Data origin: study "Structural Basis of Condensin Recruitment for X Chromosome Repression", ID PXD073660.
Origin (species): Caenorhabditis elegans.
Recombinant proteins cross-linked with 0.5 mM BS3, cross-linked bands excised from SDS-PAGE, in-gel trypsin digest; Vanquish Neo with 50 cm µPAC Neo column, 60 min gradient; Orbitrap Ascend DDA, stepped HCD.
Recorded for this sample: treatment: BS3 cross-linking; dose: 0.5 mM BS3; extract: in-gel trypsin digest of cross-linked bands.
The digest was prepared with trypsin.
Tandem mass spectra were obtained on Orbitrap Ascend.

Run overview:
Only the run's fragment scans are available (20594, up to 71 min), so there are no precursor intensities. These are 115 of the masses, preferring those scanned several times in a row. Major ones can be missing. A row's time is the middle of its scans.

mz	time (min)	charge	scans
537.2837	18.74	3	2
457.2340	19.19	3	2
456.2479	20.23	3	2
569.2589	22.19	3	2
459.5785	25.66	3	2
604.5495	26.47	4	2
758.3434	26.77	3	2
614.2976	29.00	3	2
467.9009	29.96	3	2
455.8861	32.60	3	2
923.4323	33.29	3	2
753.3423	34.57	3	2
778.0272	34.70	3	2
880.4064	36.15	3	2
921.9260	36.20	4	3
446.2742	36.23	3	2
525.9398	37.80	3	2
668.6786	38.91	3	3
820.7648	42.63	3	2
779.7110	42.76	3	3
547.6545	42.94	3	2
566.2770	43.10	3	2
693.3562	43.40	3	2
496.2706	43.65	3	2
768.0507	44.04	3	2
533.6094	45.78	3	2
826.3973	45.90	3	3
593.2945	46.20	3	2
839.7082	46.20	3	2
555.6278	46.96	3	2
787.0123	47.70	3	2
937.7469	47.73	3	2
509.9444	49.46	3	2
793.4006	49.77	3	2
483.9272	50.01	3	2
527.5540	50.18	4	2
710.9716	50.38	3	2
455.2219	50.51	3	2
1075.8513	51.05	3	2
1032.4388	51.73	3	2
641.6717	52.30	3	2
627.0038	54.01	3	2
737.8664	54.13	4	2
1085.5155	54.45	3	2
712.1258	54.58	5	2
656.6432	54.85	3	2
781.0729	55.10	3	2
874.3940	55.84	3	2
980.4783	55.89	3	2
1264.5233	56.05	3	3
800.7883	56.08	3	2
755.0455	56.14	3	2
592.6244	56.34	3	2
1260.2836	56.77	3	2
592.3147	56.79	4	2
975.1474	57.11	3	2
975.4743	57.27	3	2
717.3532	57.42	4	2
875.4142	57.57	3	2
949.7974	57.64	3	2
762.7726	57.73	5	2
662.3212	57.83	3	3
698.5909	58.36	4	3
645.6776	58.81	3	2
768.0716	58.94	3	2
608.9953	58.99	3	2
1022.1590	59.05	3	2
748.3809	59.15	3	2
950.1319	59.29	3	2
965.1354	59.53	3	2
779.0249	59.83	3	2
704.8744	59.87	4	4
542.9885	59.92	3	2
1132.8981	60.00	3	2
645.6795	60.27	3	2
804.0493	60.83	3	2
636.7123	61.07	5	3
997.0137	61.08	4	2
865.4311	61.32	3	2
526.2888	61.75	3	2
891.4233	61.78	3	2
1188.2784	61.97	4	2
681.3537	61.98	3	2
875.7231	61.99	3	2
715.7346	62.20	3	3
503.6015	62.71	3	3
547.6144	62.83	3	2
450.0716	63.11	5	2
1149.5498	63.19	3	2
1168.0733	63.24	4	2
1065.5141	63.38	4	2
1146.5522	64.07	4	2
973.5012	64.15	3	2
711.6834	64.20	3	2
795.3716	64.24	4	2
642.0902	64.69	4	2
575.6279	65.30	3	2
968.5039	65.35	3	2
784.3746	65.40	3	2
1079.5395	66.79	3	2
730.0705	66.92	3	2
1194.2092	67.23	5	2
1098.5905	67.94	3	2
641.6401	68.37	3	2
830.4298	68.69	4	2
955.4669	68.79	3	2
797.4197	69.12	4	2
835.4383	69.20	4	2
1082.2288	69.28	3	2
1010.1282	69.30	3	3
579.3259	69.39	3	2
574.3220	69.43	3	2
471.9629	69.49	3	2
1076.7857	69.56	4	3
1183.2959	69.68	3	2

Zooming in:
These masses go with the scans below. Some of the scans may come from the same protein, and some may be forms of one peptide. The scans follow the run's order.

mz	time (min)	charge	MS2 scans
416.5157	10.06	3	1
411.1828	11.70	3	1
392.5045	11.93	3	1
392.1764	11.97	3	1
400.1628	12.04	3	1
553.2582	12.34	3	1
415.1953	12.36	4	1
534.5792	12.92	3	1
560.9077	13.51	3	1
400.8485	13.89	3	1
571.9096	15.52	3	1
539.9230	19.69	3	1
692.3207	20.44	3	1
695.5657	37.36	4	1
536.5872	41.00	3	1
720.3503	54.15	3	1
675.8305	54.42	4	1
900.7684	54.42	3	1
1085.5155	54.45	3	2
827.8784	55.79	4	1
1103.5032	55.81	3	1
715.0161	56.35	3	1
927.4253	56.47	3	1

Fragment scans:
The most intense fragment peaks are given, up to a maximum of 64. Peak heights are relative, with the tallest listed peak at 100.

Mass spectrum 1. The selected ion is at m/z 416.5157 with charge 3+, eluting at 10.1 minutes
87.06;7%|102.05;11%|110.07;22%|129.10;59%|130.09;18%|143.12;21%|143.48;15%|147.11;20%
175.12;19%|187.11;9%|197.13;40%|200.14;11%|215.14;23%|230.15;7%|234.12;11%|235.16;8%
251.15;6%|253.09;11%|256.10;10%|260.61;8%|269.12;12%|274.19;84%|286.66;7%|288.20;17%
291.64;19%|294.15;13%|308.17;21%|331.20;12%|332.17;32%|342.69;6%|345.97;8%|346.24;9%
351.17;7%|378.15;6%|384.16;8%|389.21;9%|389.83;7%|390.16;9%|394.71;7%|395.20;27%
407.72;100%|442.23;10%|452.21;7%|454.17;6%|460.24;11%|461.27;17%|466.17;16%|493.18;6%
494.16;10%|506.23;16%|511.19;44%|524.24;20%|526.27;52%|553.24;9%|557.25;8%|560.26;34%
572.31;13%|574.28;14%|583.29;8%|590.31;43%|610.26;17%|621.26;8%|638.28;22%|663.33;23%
Ion assignments:
y1: 147.11
y2: 294.15
y3: 395.20
y4: 524.24
y5: 638.28
b4: 511.19
b4 2+: 256.10
b5: 610.26
y1-H2O: 129.10
y1-NH3: 130.09
y2-CH4SO: 230.15
y3-CH4SO: 331.20
y4-CH4SO: 460.24
y4-H2O: 506.23
y5-CH4SO: 574.28
y5-NH3: 621.26
b3-H2O: 378.15
b4-H2O: 493.18
b4-NH3: 494.16
immonium N: 87.06
immonium E: 102.05
immonium H: 110.07
Plausible peptides:
1) (+57.02)-SNHDVNETM(+15.99)K	0.50
2) SNH(+57.02)DVNETM(+15.99)K	0.15
Source protein: Condensin complex subunit dpy-26 (dpy-26, G5EGE9), if the peptide is right

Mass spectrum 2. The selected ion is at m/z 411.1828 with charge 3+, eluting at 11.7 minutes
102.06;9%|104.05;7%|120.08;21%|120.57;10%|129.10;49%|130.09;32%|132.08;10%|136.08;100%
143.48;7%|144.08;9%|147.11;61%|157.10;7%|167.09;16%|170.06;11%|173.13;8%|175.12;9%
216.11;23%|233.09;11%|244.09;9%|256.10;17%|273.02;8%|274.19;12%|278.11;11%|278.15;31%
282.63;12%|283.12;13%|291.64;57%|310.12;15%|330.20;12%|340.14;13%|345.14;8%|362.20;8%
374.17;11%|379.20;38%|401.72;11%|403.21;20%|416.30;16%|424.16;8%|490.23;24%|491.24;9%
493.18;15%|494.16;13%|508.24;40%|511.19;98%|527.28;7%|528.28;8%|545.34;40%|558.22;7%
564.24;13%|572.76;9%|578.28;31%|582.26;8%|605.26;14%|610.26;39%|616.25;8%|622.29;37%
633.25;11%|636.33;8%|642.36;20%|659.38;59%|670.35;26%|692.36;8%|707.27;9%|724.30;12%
Ion assignments:
y1: 147.11
y2: 278.15
y3: 379.20
y4: 508.24
y5: 622.29
y9 2+: 572.76
b4: 511.19
b4 2+: 256.10
b5: 610.26
b6: 724.30
y1-H2O: 129.10
y1-NH3: 130.09
y4-H2O: 490.23
y5-NH3: 605.26
y9-NH3 2+: 564.24
b4-H2O: 493.18
b4-NH3: 494.16
b6-NH3: 707.27
a5: 582.26
NET internal: 345.14
NH(+57.02)D internal: 424.16
immonium E: 102.06
immonium M: 104.05
Plausible peptides:
1) SNH(+57.02)DVNETMK	0.35
2) (+57.02)-SNHDVNETMK	0.25
3) SNHD(+57.02)VNETMK	0.15
Source protein: Condensin complex subunit dpy-26 (dpy-26, G5EGE9), if the peptide is right

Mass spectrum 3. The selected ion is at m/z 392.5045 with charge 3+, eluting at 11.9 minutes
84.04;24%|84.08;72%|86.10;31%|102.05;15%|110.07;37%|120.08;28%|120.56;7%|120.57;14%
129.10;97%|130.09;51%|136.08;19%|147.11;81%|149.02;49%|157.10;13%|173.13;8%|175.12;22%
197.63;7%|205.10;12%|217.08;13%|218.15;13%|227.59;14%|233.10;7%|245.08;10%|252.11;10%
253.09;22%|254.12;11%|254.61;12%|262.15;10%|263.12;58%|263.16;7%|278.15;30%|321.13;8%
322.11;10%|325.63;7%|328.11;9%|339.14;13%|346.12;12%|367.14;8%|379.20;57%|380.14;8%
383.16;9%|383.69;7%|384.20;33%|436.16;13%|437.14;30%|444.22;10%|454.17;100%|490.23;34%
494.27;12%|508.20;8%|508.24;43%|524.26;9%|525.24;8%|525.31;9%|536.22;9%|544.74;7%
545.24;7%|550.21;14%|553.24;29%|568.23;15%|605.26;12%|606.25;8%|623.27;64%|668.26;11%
Ion assignments:
y1: 147.11
y2: 278.15
y3: 379.20
y4: 508.24
y5: 623.27
y9 2+: 544.74
b3: 339.14
b4: 454.17
b4 2+: 227.59
b5: 553.24
b6: 668.26
y1-H2O: 129.10
y1-NH3: 130.09
y4-H2O: 490.23
y5-H2O: 605.26
b3-H2O: 321.13
b3-NH3: 322.11
b4-H2O: 436.16
b4-NH3: 437.14
b6-H2O 2+: 325.63
a5: 525.24
TM-CO internal: 205.10
N(+0.98)E-CO internal: 217.08
TM internal: 233.10
N(+0.98)E internal: 245.08
NH internal: 252.11
HD internal: 253.09
N(+0.98)ET-H2O internal: 328.11
N(+0.98)ET internal: 346.12
NHD internal: 367.14
immonium E-H2O: 84.04
immonium K-NH3: 84.08
immonium E: 102.05
immonium H: 110.07
y9 2+ 13C: 545.24
Plausible peptides:
1) SNHDVN(+0.98)ETMK	0.99
Source protein: Condensin complex subunit dpy-26 (dpy-26, G5EGE9)

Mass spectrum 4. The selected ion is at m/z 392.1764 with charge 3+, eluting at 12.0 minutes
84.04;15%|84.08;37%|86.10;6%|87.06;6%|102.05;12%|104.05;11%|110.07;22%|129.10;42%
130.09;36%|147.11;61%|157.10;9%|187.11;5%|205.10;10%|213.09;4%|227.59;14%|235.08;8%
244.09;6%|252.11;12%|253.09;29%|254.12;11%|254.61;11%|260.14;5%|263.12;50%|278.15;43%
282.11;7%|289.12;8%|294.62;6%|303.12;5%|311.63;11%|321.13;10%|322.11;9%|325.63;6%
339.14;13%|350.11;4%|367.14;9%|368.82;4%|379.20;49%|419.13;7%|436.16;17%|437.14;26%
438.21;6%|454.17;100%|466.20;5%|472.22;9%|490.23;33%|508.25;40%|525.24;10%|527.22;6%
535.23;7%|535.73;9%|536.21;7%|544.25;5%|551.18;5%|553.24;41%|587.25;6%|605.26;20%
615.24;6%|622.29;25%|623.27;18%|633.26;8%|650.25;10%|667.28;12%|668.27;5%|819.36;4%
Against scan 3, the neutral mass is about 0.98 Da lighter. Shared peaks include scan 3's b3, b4, b4 2+, b5, y1, y2, y3 and y4. Shifted by that mass, divided by the ion's charge: scan 3's b6 to 667.28, y5 to 622.29, y9 2+ to 544.25.
Ion assignments:
y1: 147.11
y2: 278.15
y3: 379.20
y4: 508.25
y5: 622.29
y9 2+: 544.25
b3: 339.14
b4: 454.17
b4 2+: 227.59
b5: 553.24
b6: 667.28
y1-H2O: 129.10
y1-NH3: 130.09
y2-H2O: 260.14
y4-H2O: 490.23
y5-NH3: 605.26
y7-NH3: 819.36
y9-NH3 2+: 535.73
b3-H2O: 321.13
b3-NH3: 322.11
b4-H2O: 436.16
b4-NH3: 437.14
b5-H2O: 535.23
b5-NH3: 536.21
b6-NH3: 650.25
b6-NH3 2+: 325.63
a5: 525.24
NE internal: 244.09
NH internal: 252.11
HD internal: 253.09
NHD internal: 367.14
NHDV internal: 466.20
immonium E-H2O: 84.04
immonium K-NH3: 84.08
immonium N: 87.06
immonium E: 102.05
immonium M: 104.05
immonium H: 110.07
Plausible peptides:
1) SNHDVNETMK	0.99
Source protein: Condensin complex subunit dpy-26 (dpy-26, G5EGE9)

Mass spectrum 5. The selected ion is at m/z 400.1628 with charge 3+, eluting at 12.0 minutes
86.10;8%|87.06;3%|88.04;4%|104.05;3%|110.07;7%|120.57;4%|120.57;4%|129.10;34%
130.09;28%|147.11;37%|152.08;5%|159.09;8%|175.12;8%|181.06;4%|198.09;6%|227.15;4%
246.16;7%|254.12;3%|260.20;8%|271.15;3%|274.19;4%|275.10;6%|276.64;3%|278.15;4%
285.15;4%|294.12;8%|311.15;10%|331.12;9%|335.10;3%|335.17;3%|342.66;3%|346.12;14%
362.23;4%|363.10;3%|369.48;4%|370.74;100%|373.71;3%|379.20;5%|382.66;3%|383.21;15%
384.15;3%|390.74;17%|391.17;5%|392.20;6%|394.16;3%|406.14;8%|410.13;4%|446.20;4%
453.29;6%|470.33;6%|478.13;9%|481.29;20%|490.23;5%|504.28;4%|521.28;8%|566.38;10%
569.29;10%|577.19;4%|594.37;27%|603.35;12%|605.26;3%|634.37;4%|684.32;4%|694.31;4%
Relative to scan 4, the neutral mass is about 23.96 Da heavier. The peaks in common include that scan's y1, y2 and y3. Moved by the same mass: scan 4's b4 to 478.13, b5 to 577.19.
Ion assignments:
y1: 147.11
y2: 278.15
y3: 379.20
b4: 478.13
b5: 577.19
b6 2+: 346.12
y1-H2O: 129.10
y1-NH3: 130.09
y4-H2O: 490.23
y5-NH3: 605.26
a3: 311.15
parent-H2O 3+: 394.16
immonium N: 87.06
immonium M: 104.05
immonium H: 110.07
Plausible peptides:
1) SNHDVNETMK and an aluminium ion in place of three protons (+23.958 Da), position not fixed by the fragments	0.90
Source protein: Condensin complex subunit dpy-26 (dpy-26, G5EGE9)

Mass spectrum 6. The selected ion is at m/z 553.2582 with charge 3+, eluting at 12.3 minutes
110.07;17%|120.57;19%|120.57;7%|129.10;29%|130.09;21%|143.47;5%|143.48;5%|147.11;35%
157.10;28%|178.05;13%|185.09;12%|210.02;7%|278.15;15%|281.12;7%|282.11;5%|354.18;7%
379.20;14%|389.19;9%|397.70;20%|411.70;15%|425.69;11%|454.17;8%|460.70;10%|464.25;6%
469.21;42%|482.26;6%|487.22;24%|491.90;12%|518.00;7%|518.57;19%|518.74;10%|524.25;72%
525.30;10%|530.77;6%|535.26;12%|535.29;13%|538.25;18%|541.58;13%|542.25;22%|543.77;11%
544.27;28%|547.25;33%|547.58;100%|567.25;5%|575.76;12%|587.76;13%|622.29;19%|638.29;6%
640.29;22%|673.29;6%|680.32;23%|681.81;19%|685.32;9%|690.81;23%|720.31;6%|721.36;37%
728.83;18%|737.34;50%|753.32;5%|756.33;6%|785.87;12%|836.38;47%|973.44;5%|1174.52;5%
Relative to scan 4, this peptide measures about 483.25 Da heavier. The peaks in common include that scan's y1, y2, y3 and y5. Shifted by that mass, divided by the ion's charge: scan 4's b4 2+ to 469.21 (b8 2+ here), y9 2+ to 785.87 (y13 2+ here).
Ion assignments:
y1: 147.11
y2: 278.15
y3: 379.20
y5: 622.29
y6: 721.36
y7: 836.38
y8: 973.44
y8 2+: 487.22
y10: 1174.52
y10 2+: 587.76
y11 2+: 680.32
y12 2+: 737.34
y12 3+: 491.90
y13 2+: 785.87
y13 3+: 524.25
b2: 185.09
b6: 685.32
b7 2+: 411.70
b8 2+: 469.21
b9 2+: 518.74
b10 2+: 575.76
b11 2+: 640.29
b12 2+: 690.81
b13 2+: 756.33
y1-H2O: 129.10
y1-NH3: 130.09
y12-NH3 2+: 728.83
b3-H2O: 281.12
b3-NH3: 282.11
b8-NH3 2+: 460.70
b10-NH3 2+: 567.25
b12-H2O 2+: 681.81
a2: 157.10
parent-H2O 3+: 547.25
parent-NH3 3+: 547.58
SNHD internal: 454.17
immonium H: 110.07
Plausible peptides:
1) SPNK(+57.02)SNHDVNETMK	0.90
Source protein: Condensin complex subunit dpy-26 (dpy-26, G5EGE9)

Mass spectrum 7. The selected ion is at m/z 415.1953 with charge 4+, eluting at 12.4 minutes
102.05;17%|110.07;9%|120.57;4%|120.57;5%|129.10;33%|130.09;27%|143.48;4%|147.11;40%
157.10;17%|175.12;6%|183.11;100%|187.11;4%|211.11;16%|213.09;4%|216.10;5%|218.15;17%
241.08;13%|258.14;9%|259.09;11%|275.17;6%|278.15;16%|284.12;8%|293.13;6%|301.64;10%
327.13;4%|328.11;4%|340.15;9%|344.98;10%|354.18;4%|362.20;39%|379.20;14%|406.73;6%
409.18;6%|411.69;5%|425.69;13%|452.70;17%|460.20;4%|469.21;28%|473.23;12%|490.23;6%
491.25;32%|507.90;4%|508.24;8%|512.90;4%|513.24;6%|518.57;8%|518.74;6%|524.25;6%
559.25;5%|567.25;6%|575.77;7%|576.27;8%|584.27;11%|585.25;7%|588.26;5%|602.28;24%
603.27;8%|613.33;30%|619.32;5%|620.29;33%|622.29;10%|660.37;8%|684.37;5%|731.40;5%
Ion assignments:
y1: 147.11
y2: 278.15
y3: 379.20
y4: 508.24
y5: 622.29
b7 2+: 411.69
b8 2+: 469.21
b9 2+: 518.74
b10 2+: 575.77
y1-H2O: 129.10
y1-NH3: 130.09
y4-H2O: 490.23
b8-H2O 2+: 460.20
immonium E: 102.05
immonium H: 110.07
b10 2+ 13C: 576.27
Plausible peptides:
1) (+57.02)-SPNKSNHDVNETMK	0.35
2) SPNKSNH(+57.02)DVNETMK	0.15
3) SPNK(+57.02)SNHDVNETMK	0.15
Source protein: Condensin complex subunit dpy-26 (dpy-26, G5EGE9), if the peptide is right

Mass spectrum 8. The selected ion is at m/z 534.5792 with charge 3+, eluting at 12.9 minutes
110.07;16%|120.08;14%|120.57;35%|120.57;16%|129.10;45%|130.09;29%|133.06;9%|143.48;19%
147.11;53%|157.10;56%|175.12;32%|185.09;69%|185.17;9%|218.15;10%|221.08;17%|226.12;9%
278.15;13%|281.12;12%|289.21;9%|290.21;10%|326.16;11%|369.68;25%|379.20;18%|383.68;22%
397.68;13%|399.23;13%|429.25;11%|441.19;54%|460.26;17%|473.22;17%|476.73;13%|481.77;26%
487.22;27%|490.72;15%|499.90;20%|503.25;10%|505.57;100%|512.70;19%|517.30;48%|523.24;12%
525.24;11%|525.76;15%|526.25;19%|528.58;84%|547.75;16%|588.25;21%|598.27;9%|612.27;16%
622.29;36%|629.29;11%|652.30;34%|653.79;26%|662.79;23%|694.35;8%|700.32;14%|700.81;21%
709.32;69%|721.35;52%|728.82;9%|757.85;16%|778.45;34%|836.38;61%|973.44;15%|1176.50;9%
Compared with scan 6, this peptide measures about 56.04 Da lighter. Shared peaks include scan 6's y1, y2, y3, y5, y6, y7, y8 and y8 2+. Moved by the same mass, divided by the ion's charge: scan 6's b6 to 629.29, b7 2+ to 383.68, b8 2+ to 441.19, b9 2+ to 490.72, b10 2+ to 547.75.
Ion assignments:
y1: 147.11
y2: 278.15
y3: 379.20
y5: 622.29
y6: 721.35
y7: 836.38
y8: 973.44
y8 2+: 487.22
y10 2+: 588.25
y11 2+: 652.30
y12 2+: 709.32
y12 3+: 473.22
y13 2+: 757.85
y13 3+: 505.57
b2: 185.09
b6: 629.29
b7 2+: 383.68
b8 2+: 441.19
b9 2+: 490.72
b10 2+: 547.75
b11 2+: 612.27
b12 2+: 662.79
y1-H2O: 129.10
y1-NH3: 130.09
y12-H2O 2+: 700.32
y12-NH3 2+: 700.81
b3-H2O: 281.12
b12-H2O 2+: 653.79
a2: 157.10
parent-H2O 3+: 528.58
immonium H: 110.07
Plausible peptides:
1) SPNKSN(+0.98)HDVNETMK	0.95
Source protein: Condensin complex subunit dpy-26 (dpy-26, G5EGE9)

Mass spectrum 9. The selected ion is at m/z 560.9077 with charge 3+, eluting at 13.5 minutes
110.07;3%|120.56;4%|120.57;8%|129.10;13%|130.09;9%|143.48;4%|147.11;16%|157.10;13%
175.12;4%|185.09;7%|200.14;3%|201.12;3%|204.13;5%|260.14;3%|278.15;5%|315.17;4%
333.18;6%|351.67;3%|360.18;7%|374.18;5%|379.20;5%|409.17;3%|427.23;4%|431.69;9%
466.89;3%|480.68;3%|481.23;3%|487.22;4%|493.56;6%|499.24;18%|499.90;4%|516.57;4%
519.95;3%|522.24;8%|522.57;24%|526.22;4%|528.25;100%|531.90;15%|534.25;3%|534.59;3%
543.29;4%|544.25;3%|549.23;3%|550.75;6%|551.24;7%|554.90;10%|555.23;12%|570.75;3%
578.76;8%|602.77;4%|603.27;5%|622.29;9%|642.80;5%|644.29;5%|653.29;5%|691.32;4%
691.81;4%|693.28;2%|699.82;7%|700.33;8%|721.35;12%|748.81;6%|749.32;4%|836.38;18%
Relative to scan 6, the neutral mass is about 22.95 Da heavier. The peaks in common include that scan's b2, y1, y2, y3, y5, y6, y7 and y8 2+. Moved by the same mass, divided by the ion's charge: that scan's b8 2+ to 480.68, y12 2+ to 748.81, y13 3+ to 531.90.
Ion assignments:
y1: 147.11
y2: 278.15
y3: 379.20
y5: 622.29
y6: 721.35
y7: 836.38
y8 2+: 487.22
y9 2+: 544.25
y12 2+: 748.81
y13 3+: 531.90
b2: 185.09
b4: 427.23
b8 2+: 480.68
y1-H2O: 129.10
y1-NH3: 130.09
y2-H2O: 260.14
y10-H3PO4 2+: 578.76
y11-H3PO4 2+: 642.80
y12-H3PO4 2+: 699.82
b7-H3PO4 2+: 374.18
b8-H3PO4 2+: 431.69
b9-H3PO4 2+: 481.23
b11-H3PO4 2+: 602.77
b12-H3PO4 2+: 653.29
b12-H2O 2+: 693.28
a2: 157.10
parent-H3PO4 3+: 528.25
parent-H2O 3+: 554.90
parent-NH3 3+: 555.23
immonium H: 110.07
b11-H3PO4 2+ 13C: 603.27
y12-H3PO4 2+ 13C: 700.33
Plausible peptides:
1) SPNKS(+79.97)NHDVNETMK	0.99
Source protein: Condensin complex subunit dpy-26 (dpy-26, G5EGE9)

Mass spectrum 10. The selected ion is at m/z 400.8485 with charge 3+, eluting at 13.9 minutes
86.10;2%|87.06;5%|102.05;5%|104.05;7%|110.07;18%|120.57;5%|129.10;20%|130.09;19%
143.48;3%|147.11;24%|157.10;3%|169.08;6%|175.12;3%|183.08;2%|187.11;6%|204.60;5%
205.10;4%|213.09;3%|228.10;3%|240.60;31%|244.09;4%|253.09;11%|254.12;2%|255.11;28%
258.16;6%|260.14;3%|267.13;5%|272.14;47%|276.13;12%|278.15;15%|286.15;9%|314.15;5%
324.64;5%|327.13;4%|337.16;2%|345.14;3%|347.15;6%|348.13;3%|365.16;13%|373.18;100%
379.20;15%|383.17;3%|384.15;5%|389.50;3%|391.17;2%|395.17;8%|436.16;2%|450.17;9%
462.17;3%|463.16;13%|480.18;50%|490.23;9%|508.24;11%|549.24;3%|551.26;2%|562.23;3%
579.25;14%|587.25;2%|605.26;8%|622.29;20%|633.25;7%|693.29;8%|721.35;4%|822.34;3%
Against scan 4, this peptide measures about 26.02 Da heavier. Recurring here: that scan's y1, y2, y3, y4 and y5. Moved by the same mass, divided by the ion's charge: scan 4's b3 to 365.16, b4 to 480.18, b4 2+ to 240.60, b5 to 579.25, b6 to 693.29.
Ion assignments:
y1: 147.11
y2: 278.15
y3: 379.20
y4: 508.24
y5: 622.29
y6: 721.35
b2: 228.10
b3: 365.16
b3 2+: 183.08
b4: 480.18
b4 2+: 240.60
b5: 579.25
b6: 693.29
b6 2+: 347.15
b7: 822.34
y1-H2O: 129.10
y1-NH3: 130.09
y2-H2O: 260.14
y4-H2O: 490.23
y5-NH3: 605.26
b3-NH3: 348.13
b4-H2O: 462.17
b4-NH3: 463.16
b5-NH3: 562.23
a3: 337.16
a5: 551.26
parent-NH3 3+: 395.17
NE internal: 244.09
HD internal: 253.09
NET-H2O internal: 327.13
NET internal: 345.14
immonium N: 87.06
immonium E: 102.05
immonium M: 104.05
immonium H: 110.07
Plausible peptides:
1) (+26.02)-SNHDVNETMK	0.90
Source protein: Condensin complex subunit dpy-26 (dpy-26, G5EGE9)

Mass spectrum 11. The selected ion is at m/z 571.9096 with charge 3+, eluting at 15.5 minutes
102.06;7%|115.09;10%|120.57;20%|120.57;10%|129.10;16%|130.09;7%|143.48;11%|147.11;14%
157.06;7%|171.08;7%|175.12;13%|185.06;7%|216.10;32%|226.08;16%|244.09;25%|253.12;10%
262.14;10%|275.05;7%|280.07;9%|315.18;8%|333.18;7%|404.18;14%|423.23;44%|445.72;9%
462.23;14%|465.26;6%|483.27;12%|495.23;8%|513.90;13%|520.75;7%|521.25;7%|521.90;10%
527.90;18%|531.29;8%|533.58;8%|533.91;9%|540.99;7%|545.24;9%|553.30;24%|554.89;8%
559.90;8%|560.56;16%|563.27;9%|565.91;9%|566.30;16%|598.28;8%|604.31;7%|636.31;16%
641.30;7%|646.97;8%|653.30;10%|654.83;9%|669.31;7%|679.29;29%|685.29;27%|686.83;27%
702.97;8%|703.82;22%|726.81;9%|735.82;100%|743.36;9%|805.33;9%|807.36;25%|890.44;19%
Ion assignments:
y1: 147.11
y2: 262.14
y3: 333.18
y7: 807.36
y7 2+: 404.18
y12 2+: 685.29
y13 2+: 735.82
b2: 244.09
y1-H2O: 129.10
y1-NH3: 130.09
y7-CH4SO: 743.36
y12-H3PO4 2+: 636.31
y12-CH4SO 2+: 653.30
y13-H3PO4 2+: 686.83
y13-CH4SO 2+: 703.82
b2-H2O: 226.08
a2: 216.10
parent-H2O 3+: 565.91
TGR internal: 315.18
immonium E: 102.06
Plausible peptides:
1) NETGRPAT(+79.97)PTM(+15.99)EADK	0.90
Source protein: Condensin complex subunit dpy-26 (dpy-26, G5EGE9)

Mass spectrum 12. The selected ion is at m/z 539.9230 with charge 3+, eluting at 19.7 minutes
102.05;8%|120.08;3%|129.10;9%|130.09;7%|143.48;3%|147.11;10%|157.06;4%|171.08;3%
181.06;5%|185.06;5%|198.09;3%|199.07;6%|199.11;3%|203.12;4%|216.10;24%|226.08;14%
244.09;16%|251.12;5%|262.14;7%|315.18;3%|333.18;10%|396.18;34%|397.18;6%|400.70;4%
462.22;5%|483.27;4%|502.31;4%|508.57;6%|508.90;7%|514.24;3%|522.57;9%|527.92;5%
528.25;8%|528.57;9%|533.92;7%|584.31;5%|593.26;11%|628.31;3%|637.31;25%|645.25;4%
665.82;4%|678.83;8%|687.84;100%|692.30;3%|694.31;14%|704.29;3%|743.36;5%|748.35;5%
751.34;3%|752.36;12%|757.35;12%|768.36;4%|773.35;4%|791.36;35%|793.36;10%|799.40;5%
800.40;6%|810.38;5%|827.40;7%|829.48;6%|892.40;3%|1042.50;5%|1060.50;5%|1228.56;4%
Against scan 11, this peptide measures about 95.96 Da lighter. Recurring here: that scan's b2, y1, y2 and y3. Moved by the same mass, divided by the ion's charge: scan 11's y12 2+ to 637.31, y13 2+ to 687.84.
Ion assignments:
y1: 147.11
y2: 262.14
y3: 333.18
y4: 462.22
y5: 593.26
y6: 694.31
y7: 791.36
y7 2+: 396.18
y8: 892.40
y10: 1060.50
y12 2+: 637.31
y13 2+: 687.84
y14 2+: 752.36
b2: 244.09
b8: 827.40
y1-H2O: 129.10
y1-NH3: 130.09
y7-H2O: 773.35
y12-H2O 2+: 628.31
y13-H2O 2+: 678.83
y14-H2O 2+: 743.36
b2-H2O: 226.08
b8-NH3: 810.38
a2: 216.10
parent-H2O 3+: 533.92
TP internal: 199.11
TGR internal: 315.18
PTMEAD internal: 645.25
immonium E: 102.05
Plausible peptides:
1) NETGRPATPTMEADK	0.99
Source protein: Condensin complex subunit dpy-26 (dpy-26, G5EGE9)

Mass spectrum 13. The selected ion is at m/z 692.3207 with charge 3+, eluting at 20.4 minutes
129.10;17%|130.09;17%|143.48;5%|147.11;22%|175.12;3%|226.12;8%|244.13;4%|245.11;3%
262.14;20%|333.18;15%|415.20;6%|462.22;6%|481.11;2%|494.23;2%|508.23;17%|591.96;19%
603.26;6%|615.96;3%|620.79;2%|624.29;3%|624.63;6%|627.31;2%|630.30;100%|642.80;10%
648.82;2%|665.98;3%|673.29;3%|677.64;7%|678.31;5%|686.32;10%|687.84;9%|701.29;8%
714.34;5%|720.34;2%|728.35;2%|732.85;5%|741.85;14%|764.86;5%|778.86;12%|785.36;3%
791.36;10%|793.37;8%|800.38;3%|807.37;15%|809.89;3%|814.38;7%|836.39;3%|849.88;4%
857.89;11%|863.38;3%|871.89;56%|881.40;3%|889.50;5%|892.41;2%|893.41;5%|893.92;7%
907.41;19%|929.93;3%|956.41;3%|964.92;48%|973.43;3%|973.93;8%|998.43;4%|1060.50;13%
Compared with scan 12, this peptide measures about 457.19 Da heavier. Shared peaks include scan 12's y1, y2, y3, y4, y7, y8, y10 and y13 2+. Shifted by that mass: that scan's b2 to 701.29 (b6 here).
Ion assignments:
y1: 147.11
y2: 262.14
y3: 333.18
y4: 462.22
y7: 791.36
y8: 892.41
y10: 1060.50
y13 2+: 687.84
y16 3+: 591.96
y17 3+: 630.30
b6: 701.29
b9 2+: 508.23
b12 2+: 642.80
b14 2+: 741.85
b15 2+: 807.37
b16 2+: 871.89
b17 2+: 907.41
b18 2+: 964.92
y1-H2O: 129.10
y1-NH3: 130.09
y2-H2O: 244.13
y2-NH3: 245.11
y15-H2O 2+: 800.38
b9-NH3: 998.43
b14-H2O 2+: 732.85
b16-NH3 2+: 863.38
b18-NH3 2+: 956.41
a6: 673.29
parent-H2O 3+: 686.32
Plausible peptides:
1) ADDRNETGRPATPTMEADK	0.99
Source protein: Condensin complex subunit dpy-26 (dpy-26, G5EGE9)

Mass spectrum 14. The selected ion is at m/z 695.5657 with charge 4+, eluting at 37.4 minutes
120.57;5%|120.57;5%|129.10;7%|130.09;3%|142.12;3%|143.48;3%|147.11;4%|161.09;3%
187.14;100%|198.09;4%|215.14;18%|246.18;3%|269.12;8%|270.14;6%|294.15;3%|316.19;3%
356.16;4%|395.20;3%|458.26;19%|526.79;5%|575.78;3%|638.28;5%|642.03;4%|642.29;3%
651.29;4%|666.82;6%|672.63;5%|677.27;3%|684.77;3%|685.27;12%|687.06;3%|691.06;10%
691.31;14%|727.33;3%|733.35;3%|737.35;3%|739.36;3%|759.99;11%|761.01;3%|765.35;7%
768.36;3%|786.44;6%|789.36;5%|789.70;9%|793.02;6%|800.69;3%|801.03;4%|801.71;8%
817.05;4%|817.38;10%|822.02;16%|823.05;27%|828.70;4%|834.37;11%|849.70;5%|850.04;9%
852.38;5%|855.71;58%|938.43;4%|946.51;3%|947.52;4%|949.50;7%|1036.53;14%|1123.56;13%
Ion assignments:
y1: 147.11
y2: 294.15
y3: 395.20
y5: 638.28
y6: 737.35
y7: 852.38
y13 2+: 765.35
y16 3+: 672.63
y18 3+: 759.99
y19 3+: 793.02
y20 3+: 822.02
y21 3+: 855.71
y21 4+: 642.03
b2: 215.14
b3: 316.19
y1-H2O: 129.10
y1-NH3: 130.09
y7-H2O: 834.37
y11-NH3 2+: 651.29
a2: 187.14
parent-H2O 4+: 691.06
parent-NH3 4+: 691.31
y21 4+ 13C: 642.29
Plausible peptides:
1) TLTSVFDYRS(+79.97)PNKSNHDVNETM(+15.99)K	0.60
2) TLTS(+79.97)VFDYRSPNKSNHDVNETM(+15.99)K	0.25
3) TLTSVFDY(+79.97)RSPNKSNHDVNETM(+15.99)K	0.05
Source protein: Condensin complex subunit dpy-26 (dpy-26, G5EGE9)

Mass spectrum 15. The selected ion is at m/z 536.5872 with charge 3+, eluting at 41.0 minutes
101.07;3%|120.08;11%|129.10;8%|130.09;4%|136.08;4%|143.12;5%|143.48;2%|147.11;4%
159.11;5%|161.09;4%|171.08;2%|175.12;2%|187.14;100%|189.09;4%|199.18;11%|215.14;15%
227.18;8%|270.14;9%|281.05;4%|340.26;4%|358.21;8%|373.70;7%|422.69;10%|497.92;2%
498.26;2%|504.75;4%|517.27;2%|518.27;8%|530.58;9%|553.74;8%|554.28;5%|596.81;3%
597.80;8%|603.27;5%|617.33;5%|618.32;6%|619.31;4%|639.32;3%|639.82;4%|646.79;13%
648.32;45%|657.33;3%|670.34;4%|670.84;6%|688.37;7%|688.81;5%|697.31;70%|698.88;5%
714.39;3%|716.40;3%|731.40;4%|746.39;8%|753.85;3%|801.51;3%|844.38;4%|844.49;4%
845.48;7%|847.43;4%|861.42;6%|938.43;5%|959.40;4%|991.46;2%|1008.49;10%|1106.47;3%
Ion assignments:
y1: 147.11
y3: 358.21
y6: 844.38
y6 2+: 422.69
y7: 959.40
y8: 1106.47
y8 2+: 553.74
y9 2+: 603.27
y10 2+: 646.79
y11 2+: 697.31
y12 2+: 753.85
b2: 215.14
y1-H2O: 129.10
y1-NH3: 130.09
y6-H3PO4: 746.39
y6-H3PO4 2+: 373.70
y7-H3PO4: 861.42
y8-H3PO4: 1008.49
y8-H3PO4 2+: 504.75
y9-H3PO4 2+: 554.28
y10-H3PO4 2+: 597.80
y11-H3PO4 2+: 648.32
a2: 187.14
parent-H2O 3+: 530.58
TS-CO internal: 161.09
TS-H2O internal: 171.08
TS internal: 189.09
immonium F: 120.08
immonium Y: 136.08
Plausible peptides:
1) TLTSVFDYRS(+79.97)PNK	0.99
Source protein: Condensin complex subunit dpy-26 (dpy-26, G5EGE9)

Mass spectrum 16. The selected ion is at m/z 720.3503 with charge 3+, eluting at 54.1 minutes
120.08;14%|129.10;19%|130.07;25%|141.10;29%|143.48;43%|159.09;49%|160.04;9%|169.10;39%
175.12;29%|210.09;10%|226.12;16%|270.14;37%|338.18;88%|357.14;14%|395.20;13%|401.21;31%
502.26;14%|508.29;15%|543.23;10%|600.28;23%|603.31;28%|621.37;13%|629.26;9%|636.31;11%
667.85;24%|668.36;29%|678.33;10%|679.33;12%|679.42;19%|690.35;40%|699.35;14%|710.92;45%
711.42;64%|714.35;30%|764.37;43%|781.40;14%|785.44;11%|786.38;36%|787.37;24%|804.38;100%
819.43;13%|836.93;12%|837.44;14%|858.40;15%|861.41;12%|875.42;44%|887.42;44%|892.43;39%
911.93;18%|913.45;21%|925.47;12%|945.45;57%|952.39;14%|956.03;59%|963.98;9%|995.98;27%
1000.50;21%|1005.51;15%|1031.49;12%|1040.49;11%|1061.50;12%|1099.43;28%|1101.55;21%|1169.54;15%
Ion assignments:
y1: 175.12
y2: 338.18
y4: 600.28
y5: 699.35
y6: 786.38
y7: 887.42
y8: 1000.50
y9: 1101.55
y16 2+: 945.45
y17 2+: 995.98
y18 2+: 1031.49
b2: 169.10
b3: 270.14
y13-NH3 2+: 764.37
y16-CH4SO 2+: 913.45
b13-H2O 2+: 678.33
a2: 141.10
parent-H2O 3+: 714.35
immonium F: 120.08
Plausible peptides:
1) PATPTM(+15.99)EADKTLTSVFDYR	0.98
Source protein: Condensin complex subunit dpy-26 (dpy-26, G5EGE9)

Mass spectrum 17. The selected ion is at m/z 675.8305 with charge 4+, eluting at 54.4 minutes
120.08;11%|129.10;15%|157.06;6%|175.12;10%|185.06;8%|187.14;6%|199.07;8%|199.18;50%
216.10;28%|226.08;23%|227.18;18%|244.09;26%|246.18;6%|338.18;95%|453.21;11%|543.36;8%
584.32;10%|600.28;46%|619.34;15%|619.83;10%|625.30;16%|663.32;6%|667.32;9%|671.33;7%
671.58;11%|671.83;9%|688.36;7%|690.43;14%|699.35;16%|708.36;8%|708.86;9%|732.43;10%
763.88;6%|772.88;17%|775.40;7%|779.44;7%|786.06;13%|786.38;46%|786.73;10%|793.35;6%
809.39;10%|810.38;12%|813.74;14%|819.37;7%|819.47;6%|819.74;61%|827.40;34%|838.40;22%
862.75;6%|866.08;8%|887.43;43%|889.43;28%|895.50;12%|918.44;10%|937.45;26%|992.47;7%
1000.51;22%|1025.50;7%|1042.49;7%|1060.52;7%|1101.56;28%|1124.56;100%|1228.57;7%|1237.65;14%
Relative to scan 12, the neutral mass is about 1082.55 Da heavier. Recurring here: scan 12's b2 and b8. Shifted by that mass, divided by the ion's charge: scan 12's y7 2+ to 937.45 (y16 2+ here).
Ion assignments:
y1: 175.12
y2: 338.18
y3: 453.21
y4: 600.28
y5: 699.35
y6: 786.38
y7: 887.43
y8: 1000.51
y9: 1101.56
y12 2+: 708.36
y13 2+: 772.88
y14 2+: 838.40
y16 2+: 937.45
y16 3+: 625.30
y21 3+: 786.06
y22 3+: 819.74
y23 3+: 862.75
b2: 244.09
b8: 827.40
b10: 1025.50
y13-H2O 2+: 763.88
b2-H2O: 226.08
b8-H2O: 809.39
b8-NH3: 810.38
b19-H2O 2+: 992.47
b20-NH3 2+: 1042.49
a2: 216.10
parent-H2O 4+: 671.33
parent-NH3 4+: 671.58
immonium F: 120.08
parent-NH3 4+ 13C: 671.83
y12 2+ 13C: 708.86
Plausible peptides:
1) NETGRPATPTMEADKTLTSVFDYR	0.99
Source protein: Condensin complex subunit dpy-26 (dpy-26, G5EGE9)

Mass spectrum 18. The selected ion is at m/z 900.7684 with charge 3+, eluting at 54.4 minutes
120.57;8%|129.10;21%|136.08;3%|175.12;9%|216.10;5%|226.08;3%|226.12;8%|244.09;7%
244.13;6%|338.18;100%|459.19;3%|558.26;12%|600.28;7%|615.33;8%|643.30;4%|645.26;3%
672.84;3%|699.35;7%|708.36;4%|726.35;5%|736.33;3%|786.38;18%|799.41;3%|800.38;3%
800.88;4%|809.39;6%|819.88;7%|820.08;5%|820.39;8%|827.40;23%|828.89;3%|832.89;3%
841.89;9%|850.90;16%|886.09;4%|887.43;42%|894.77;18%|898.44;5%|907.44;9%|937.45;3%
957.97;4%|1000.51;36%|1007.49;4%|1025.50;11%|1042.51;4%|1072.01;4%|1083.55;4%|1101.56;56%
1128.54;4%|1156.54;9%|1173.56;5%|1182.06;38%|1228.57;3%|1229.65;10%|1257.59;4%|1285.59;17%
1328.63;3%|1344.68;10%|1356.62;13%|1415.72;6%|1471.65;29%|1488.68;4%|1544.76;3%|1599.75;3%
The same neutral mass as scan 17, at another charge and at about the same time. The peaks in common include scan 17's y4, y5, y6, y7, y8, y9, y12 2+ and y16 2+.
Ion assignments:
y1: 175.12
y2: 338.18
y4: 600.28
y5: 699.35
y6: 786.38
y7: 887.43
y8: 1000.51
y9: 1101.56
y10: 1229.65
y10 2+: 615.33
y11: 1344.68
y11 2+: 672.84
y12: 1415.72
y12 2+: 708.36
y13: 1544.76
y16 2+: 937.45
y19 2+: 1072.01
b2: 244.09
b5: 558.26
b7: 726.35
b8: 827.40
b10: 1025.50
b11: 1156.54
b12: 1285.59
b12 2+: 643.30
b13: 1356.62
b14: 1471.65
b14 2+: 736.33
b15: 1599.75
b15 2+: 800.38
b16 2+: 850.90
b17 2+: 907.44
b18 2+: 957.97
b22 2+: 1182.06
y9-H2O: 1083.55
b2-H2O: 226.08
b8-H2O: 809.39
b10-H2O: 1007.49
b16-H2O 2+: 841.89
b17-H2O 2+: 898.44
b20-NH3 2+: 1042.51
b22-NH3 2+: 1173.56
a2: 216.10
a12: 1257.59
a13: 1328.63
parent-H2O 3+: 894.77
DK internal: 244.13
PTME internal: 459.19
PTMEAD internal: 645.26
immonium Y: 136.08
b15 2+ 13C: 800.88
Plausible peptides:
1) NETGRPATPTMEADKTLTSVFDYR	0.99
Source protein: Condensin complex subunit dpy-26 (dpy-26, G5EGE9)

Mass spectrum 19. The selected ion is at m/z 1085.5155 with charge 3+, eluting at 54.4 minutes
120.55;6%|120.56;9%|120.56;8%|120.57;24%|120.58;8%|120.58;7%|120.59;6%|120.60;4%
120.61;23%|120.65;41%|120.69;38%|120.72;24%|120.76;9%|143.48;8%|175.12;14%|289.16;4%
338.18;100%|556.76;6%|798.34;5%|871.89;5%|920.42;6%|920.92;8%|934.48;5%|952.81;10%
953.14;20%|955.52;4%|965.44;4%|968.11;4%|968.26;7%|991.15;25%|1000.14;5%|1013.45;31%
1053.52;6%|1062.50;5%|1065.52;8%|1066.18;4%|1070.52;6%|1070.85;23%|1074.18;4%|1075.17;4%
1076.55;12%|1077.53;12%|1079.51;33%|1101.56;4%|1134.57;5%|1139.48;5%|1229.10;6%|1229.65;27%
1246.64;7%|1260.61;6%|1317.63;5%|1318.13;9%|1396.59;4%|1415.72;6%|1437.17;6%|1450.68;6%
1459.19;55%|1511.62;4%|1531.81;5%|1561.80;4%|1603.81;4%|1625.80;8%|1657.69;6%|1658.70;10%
Ion assignments: none made
Plausible peptides: unassigned

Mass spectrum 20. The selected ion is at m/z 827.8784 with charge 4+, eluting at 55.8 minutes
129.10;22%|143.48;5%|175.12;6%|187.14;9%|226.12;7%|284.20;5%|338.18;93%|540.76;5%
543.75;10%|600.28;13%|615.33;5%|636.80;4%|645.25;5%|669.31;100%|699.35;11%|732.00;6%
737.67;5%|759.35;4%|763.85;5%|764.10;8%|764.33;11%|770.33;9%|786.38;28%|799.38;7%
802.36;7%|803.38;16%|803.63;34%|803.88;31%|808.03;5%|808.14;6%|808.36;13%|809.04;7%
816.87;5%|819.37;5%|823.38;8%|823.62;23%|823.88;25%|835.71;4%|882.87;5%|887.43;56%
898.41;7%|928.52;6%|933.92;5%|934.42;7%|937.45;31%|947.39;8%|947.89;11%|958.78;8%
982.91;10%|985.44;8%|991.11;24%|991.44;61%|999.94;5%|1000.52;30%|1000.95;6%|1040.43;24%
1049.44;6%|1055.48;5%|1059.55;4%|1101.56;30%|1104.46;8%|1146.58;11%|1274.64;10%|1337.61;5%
Compared with scan 17, the neutral mass is about 608.19 Da heavier. Recurring here: that scan's y2, y4, y5, y6, y7, y8, y9 and y16 2+.
Ion assignments:
y1: 175.12
y2: 338.18
y4: 600.28
y5: 699.35
y6: 786.38
y7: 887.43
y8: 1000.52
y9: 1101.56
y10 2+: 615.33
y16 2+: 937.45
b10 2+: 543.75
b16 2+: 882.87
b17 2+: 947.39
b18 2+: 982.91
b19 2+: 1040.43
b20 2+: 1104.46
b21 3+: 770.33
b22 3+: 808.03
b27 3+: 991.11
b13-H3PO4: 1337.61
b13-H3PO4 2+: 669.31
b17-H3PO4 2+: 898.41
b18-H3PO4 2+: 933.92
b19-H3PO4 2+: 991.44
b20-H3PO4 2+: 1055.48
parent-H3PO4 4+: 803.38
parent-H2O 4+: 823.38
parent-NH3 4+: 823.62
PTMEAD internal: 645.25
parent-H3PO4 4+ 13C: 803.63
parent-H3PO4 4+ 13C2: 803.88
b22 3+ 13C: 808.36
parent-NH3 4+ 13C: 823.88
b18-H3PO4 2+ 13C: 934.42
b17 2+ 13C: 947.89
Plausible peptides:
1) AADDRNETGRPAT(+79.97)PTMEADKTLTSVFDYR	0.90
Source protein: Condensin complex subunit dpy-26 (dpy-26, G5EGE9)

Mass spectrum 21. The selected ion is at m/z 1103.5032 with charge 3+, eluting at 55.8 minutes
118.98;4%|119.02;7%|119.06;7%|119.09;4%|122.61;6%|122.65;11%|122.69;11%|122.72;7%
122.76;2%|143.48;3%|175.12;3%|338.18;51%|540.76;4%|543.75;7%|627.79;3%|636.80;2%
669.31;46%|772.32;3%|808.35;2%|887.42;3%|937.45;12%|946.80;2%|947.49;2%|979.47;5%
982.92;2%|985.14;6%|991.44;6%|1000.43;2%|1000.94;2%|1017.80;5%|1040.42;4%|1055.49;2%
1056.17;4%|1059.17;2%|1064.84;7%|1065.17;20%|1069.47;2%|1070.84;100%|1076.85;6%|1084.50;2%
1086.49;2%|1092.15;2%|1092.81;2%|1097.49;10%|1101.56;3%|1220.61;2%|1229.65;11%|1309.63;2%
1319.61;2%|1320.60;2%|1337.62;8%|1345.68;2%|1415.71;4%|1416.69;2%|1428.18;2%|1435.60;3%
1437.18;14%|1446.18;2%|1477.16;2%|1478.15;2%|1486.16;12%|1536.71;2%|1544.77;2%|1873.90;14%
The same neutral mass as scan 20, in a different charge state and at about the same time. The peaks in common include that scan's b10 2+, b18 2+, b19 2+, y1, y2, y7, y9 and y16 2+.
Ion assignments:
y1: 175.12
y2: 338.18
y7: 887.42
y9: 1101.56
y10: 1229.65
y12: 1415.71
y13: 1544.77
y16: 1873.90
y16 2+: 937.45
y26 3+: 1017.80
b7: 772.32
b10: 1086.49
b10 2+: 543.75
b12 2+: 627.79
b13: 1435.60
b18 2+: 982.92
b19 2+: 1040.42
b27 2+: 1486.16
b10-NH3: 1069.47
b13-H3PO4: 1337.62
b13-H3PO4 2+: 669.31
b15-H2O 2+: 808.35
b19-H3PO4 2+: 991.44
b20-H3PO4 2+: 1055.49
b27-H3PO4 2+: 1437.18
b27-H2O 2+: 1477.16
parent-H3PO4 3+: 1070.84
parent-H2O 3+: 1097.49
Plausible peptides:
1) AADDRNETGRPAT(+79.97)PTMEADKTLTSVFDYR	0.90
Source protein: Condensin complex subunit dpy-26 (dpy-26, G5EGE9)

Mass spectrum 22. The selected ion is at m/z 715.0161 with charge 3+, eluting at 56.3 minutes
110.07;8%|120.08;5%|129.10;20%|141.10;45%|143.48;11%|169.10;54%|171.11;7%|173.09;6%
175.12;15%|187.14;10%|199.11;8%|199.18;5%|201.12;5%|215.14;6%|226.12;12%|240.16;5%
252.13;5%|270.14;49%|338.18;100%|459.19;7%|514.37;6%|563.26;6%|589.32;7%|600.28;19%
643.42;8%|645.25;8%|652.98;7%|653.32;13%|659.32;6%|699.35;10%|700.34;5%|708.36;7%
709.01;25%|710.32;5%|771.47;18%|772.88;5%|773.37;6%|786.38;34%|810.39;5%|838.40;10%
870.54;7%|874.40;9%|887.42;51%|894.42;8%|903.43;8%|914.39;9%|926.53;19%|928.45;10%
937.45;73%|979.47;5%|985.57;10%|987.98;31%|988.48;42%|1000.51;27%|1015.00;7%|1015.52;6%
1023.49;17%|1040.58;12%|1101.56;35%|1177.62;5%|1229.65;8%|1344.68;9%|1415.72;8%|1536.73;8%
Compared with scan 16, the neutral mass is about 16.00 Da lighter. Shared peaks include that scan's y1, y2, y4, y5, y6, y7, y8 and y9. Shifted by that mass, divided by the ion's charge: that scan's y16 2+ to 937.45, y17 2+ to 987.98, y18 2+ to 1023.49.
Ion assignments:
y1: 175.12
y2: 338.18
y4: 600.28
y5: 699.35
y6: 786.38
y7: 887.42
y8: 1000.51
y9: 1101.56
y10: 1229.65
y11: 1344.68
y12: 1415.72
y12 2+: 708.36
y13 2+: 772.88
y14 2+: 838.40
y16 2+: 937.45
y17 2+: 987.98
y18 2+: 1023.49
b2: 169.10
b3: 270.14
b9: 914.39
b17 2+: 903.43
y16-H2O 2+: 928.45
b3-H2O: 252.13
b7-H2O: 710.32
b11-H2O 2+: 563.26
b17-H2O 2+: 894.42
a2: 141.10
parent-H2O 3+: 709.01
TP-CO internal: 171.11
AT internal: 173.09
TL-CO internal: 187.14
TP internal: 199.11
TL internal: 215.14
PTME internal: 459.19
PTMEAD internal: 645.25
immonium F: 120.08
y17 2+ 13C: 988.48
Plausible peptides:
1) PATPTMEADKTLTSVFDYR	0.99
Source protein: Condensin complex subunit dpy-26 (dpy-26, G5EGE9)

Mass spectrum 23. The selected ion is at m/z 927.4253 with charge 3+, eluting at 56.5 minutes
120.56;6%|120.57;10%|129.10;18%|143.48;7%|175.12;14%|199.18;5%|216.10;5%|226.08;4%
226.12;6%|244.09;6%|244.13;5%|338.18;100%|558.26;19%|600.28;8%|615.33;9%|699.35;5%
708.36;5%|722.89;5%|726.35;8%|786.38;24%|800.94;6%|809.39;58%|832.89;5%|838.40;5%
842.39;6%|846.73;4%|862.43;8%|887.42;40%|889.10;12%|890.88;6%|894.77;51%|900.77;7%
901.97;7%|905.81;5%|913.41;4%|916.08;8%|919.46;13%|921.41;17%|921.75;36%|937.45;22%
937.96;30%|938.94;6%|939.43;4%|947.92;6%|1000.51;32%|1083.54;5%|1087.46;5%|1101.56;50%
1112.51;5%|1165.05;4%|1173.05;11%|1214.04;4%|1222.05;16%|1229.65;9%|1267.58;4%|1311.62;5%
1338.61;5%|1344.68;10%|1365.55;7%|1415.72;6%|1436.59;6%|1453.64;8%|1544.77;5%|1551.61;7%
Compared with scan 17, the neutral mass is about 79.96 Da heavier. The peaks in common include scan 17's y5, y6, y7, y8, y9, y12 2+, y14 2+ and y16 2+.
Ion assignments:
y1: 175.12
y2: 338.18
y4: 600.28
y5: 699.35
y6: 786.38
y7: 887.42
y8: 1000.51
y9: 1101.56
y10: 1229.65
y10 2+: 615.33
y11: 1344.68
y12: 1415.72
y12 2+: 708.36
y13: 1544.77
y14 2+: 838.40
y16 2+: 937.45
b2: 244.09
b5: 558.26
b7: 726.35
b12: 1365.55
b13: 1436.59
b14: 1551.61
b16 2+: 890.88
b22 2+: 1222.05
y9-H2O: 1083.54
b2-H2O: 226.08
b8-H3PO4: 809.39
b10-H2O: 1087.46
b12-H3PO4: 1267.58
b13-H3PO4: 1338.61
b14-H3PO4: 1453.64
b22-H3PO4 2+: 1173.05
a2: 216.10
parent-H3PO4 3+: 894.77
parent-NH3 3+: 921.75
DK internal: 244.13
y16 2+ 13C: 937.96
Plausible peptides:
1) NETGRPAT(+79.97)PTMEADKTLTSVFDYR	0.99
Source protein: Condensin complex subunit dpy-26 (dpy-26, G5EGE9)

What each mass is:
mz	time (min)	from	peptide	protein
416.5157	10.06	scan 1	(+57.02)-SNHDVNETM(+15.99)K (uncertain)	dpy-26, if the peptide is right
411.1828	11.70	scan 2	SNH(+57.02)DVNETMK (only a guess)	dpy-26, if the peptide is right
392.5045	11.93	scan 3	SNHDVN(+0.98)ETMK	dpy-26
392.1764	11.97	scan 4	SNHDVNETMK	dpy-26
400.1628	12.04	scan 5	SNHDVNETMK + an aluminium ion in place of three protons (+23.958 Da) (site open)	dpy-26
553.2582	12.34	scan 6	SPNK(+57.02)SNHDVNETMK	dpy-26
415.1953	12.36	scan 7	(+57.02)-SPNKSNHDVNETMK (only a guess)	dpy-26, if the peptide is right
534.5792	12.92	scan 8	SPNKSN(+0.98)HDVNETMK	dpy-26
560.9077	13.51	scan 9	SPNKS(+79.97)NHDVNETMK	dpy-26
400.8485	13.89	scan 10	(+26.02)-SNHDVNETMK	dpy-26
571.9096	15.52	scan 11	NETGRPAT(+79.97)PTM(+15.99)EADK	dpy-26
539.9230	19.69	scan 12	NETGRPATPTMEADK	dpy-26
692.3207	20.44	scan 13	ADDRNETGRPATPTMEADK	dpy-26
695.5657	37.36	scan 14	TLTSVFDYRS(+79.97)PNKSNHDVNETM(+15.99)K (site uncertain)	dpy-26
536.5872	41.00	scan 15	TLTSVFDYRS(+79.97)PNK	dpy-26
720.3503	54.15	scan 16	PATPTM(+15.99)EADKTLTSVFDYR	dpy-26
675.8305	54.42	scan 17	NETGRPATPTMEADKTLTSVFDYR	dpy-26
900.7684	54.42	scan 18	NETGRPATPTMEADKTLTSVFDYR	dpy-26
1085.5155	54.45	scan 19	unknown	-
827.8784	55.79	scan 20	AADDRNETGRPAT(+79.97)PTMEADKTLTSVFDYR	dpy-26
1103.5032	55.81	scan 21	AADDRNETGRPAT(+79.97)PTMEADKTLTSVFDYR	dpy-26
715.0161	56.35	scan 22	PATPTMEADKTLTSVFDYR	dpy-26
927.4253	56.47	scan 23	NETGRPAT(+79.97)PTMEADKTLTSVFDYR	dpy-26

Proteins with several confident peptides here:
- Scans 3, 4, 5, 6, 8, 9, 10, 11, 12, 13, 14, 15, 16, 17, 18, 20, 21, 22 and 23: 9 peptides of Condensin complex subunit dpy-26 (dpy-26, G5EGE9). These scans cover residues 1048-1090 of its 1263 residues. Scans 1, 2 and 7 may belong here too.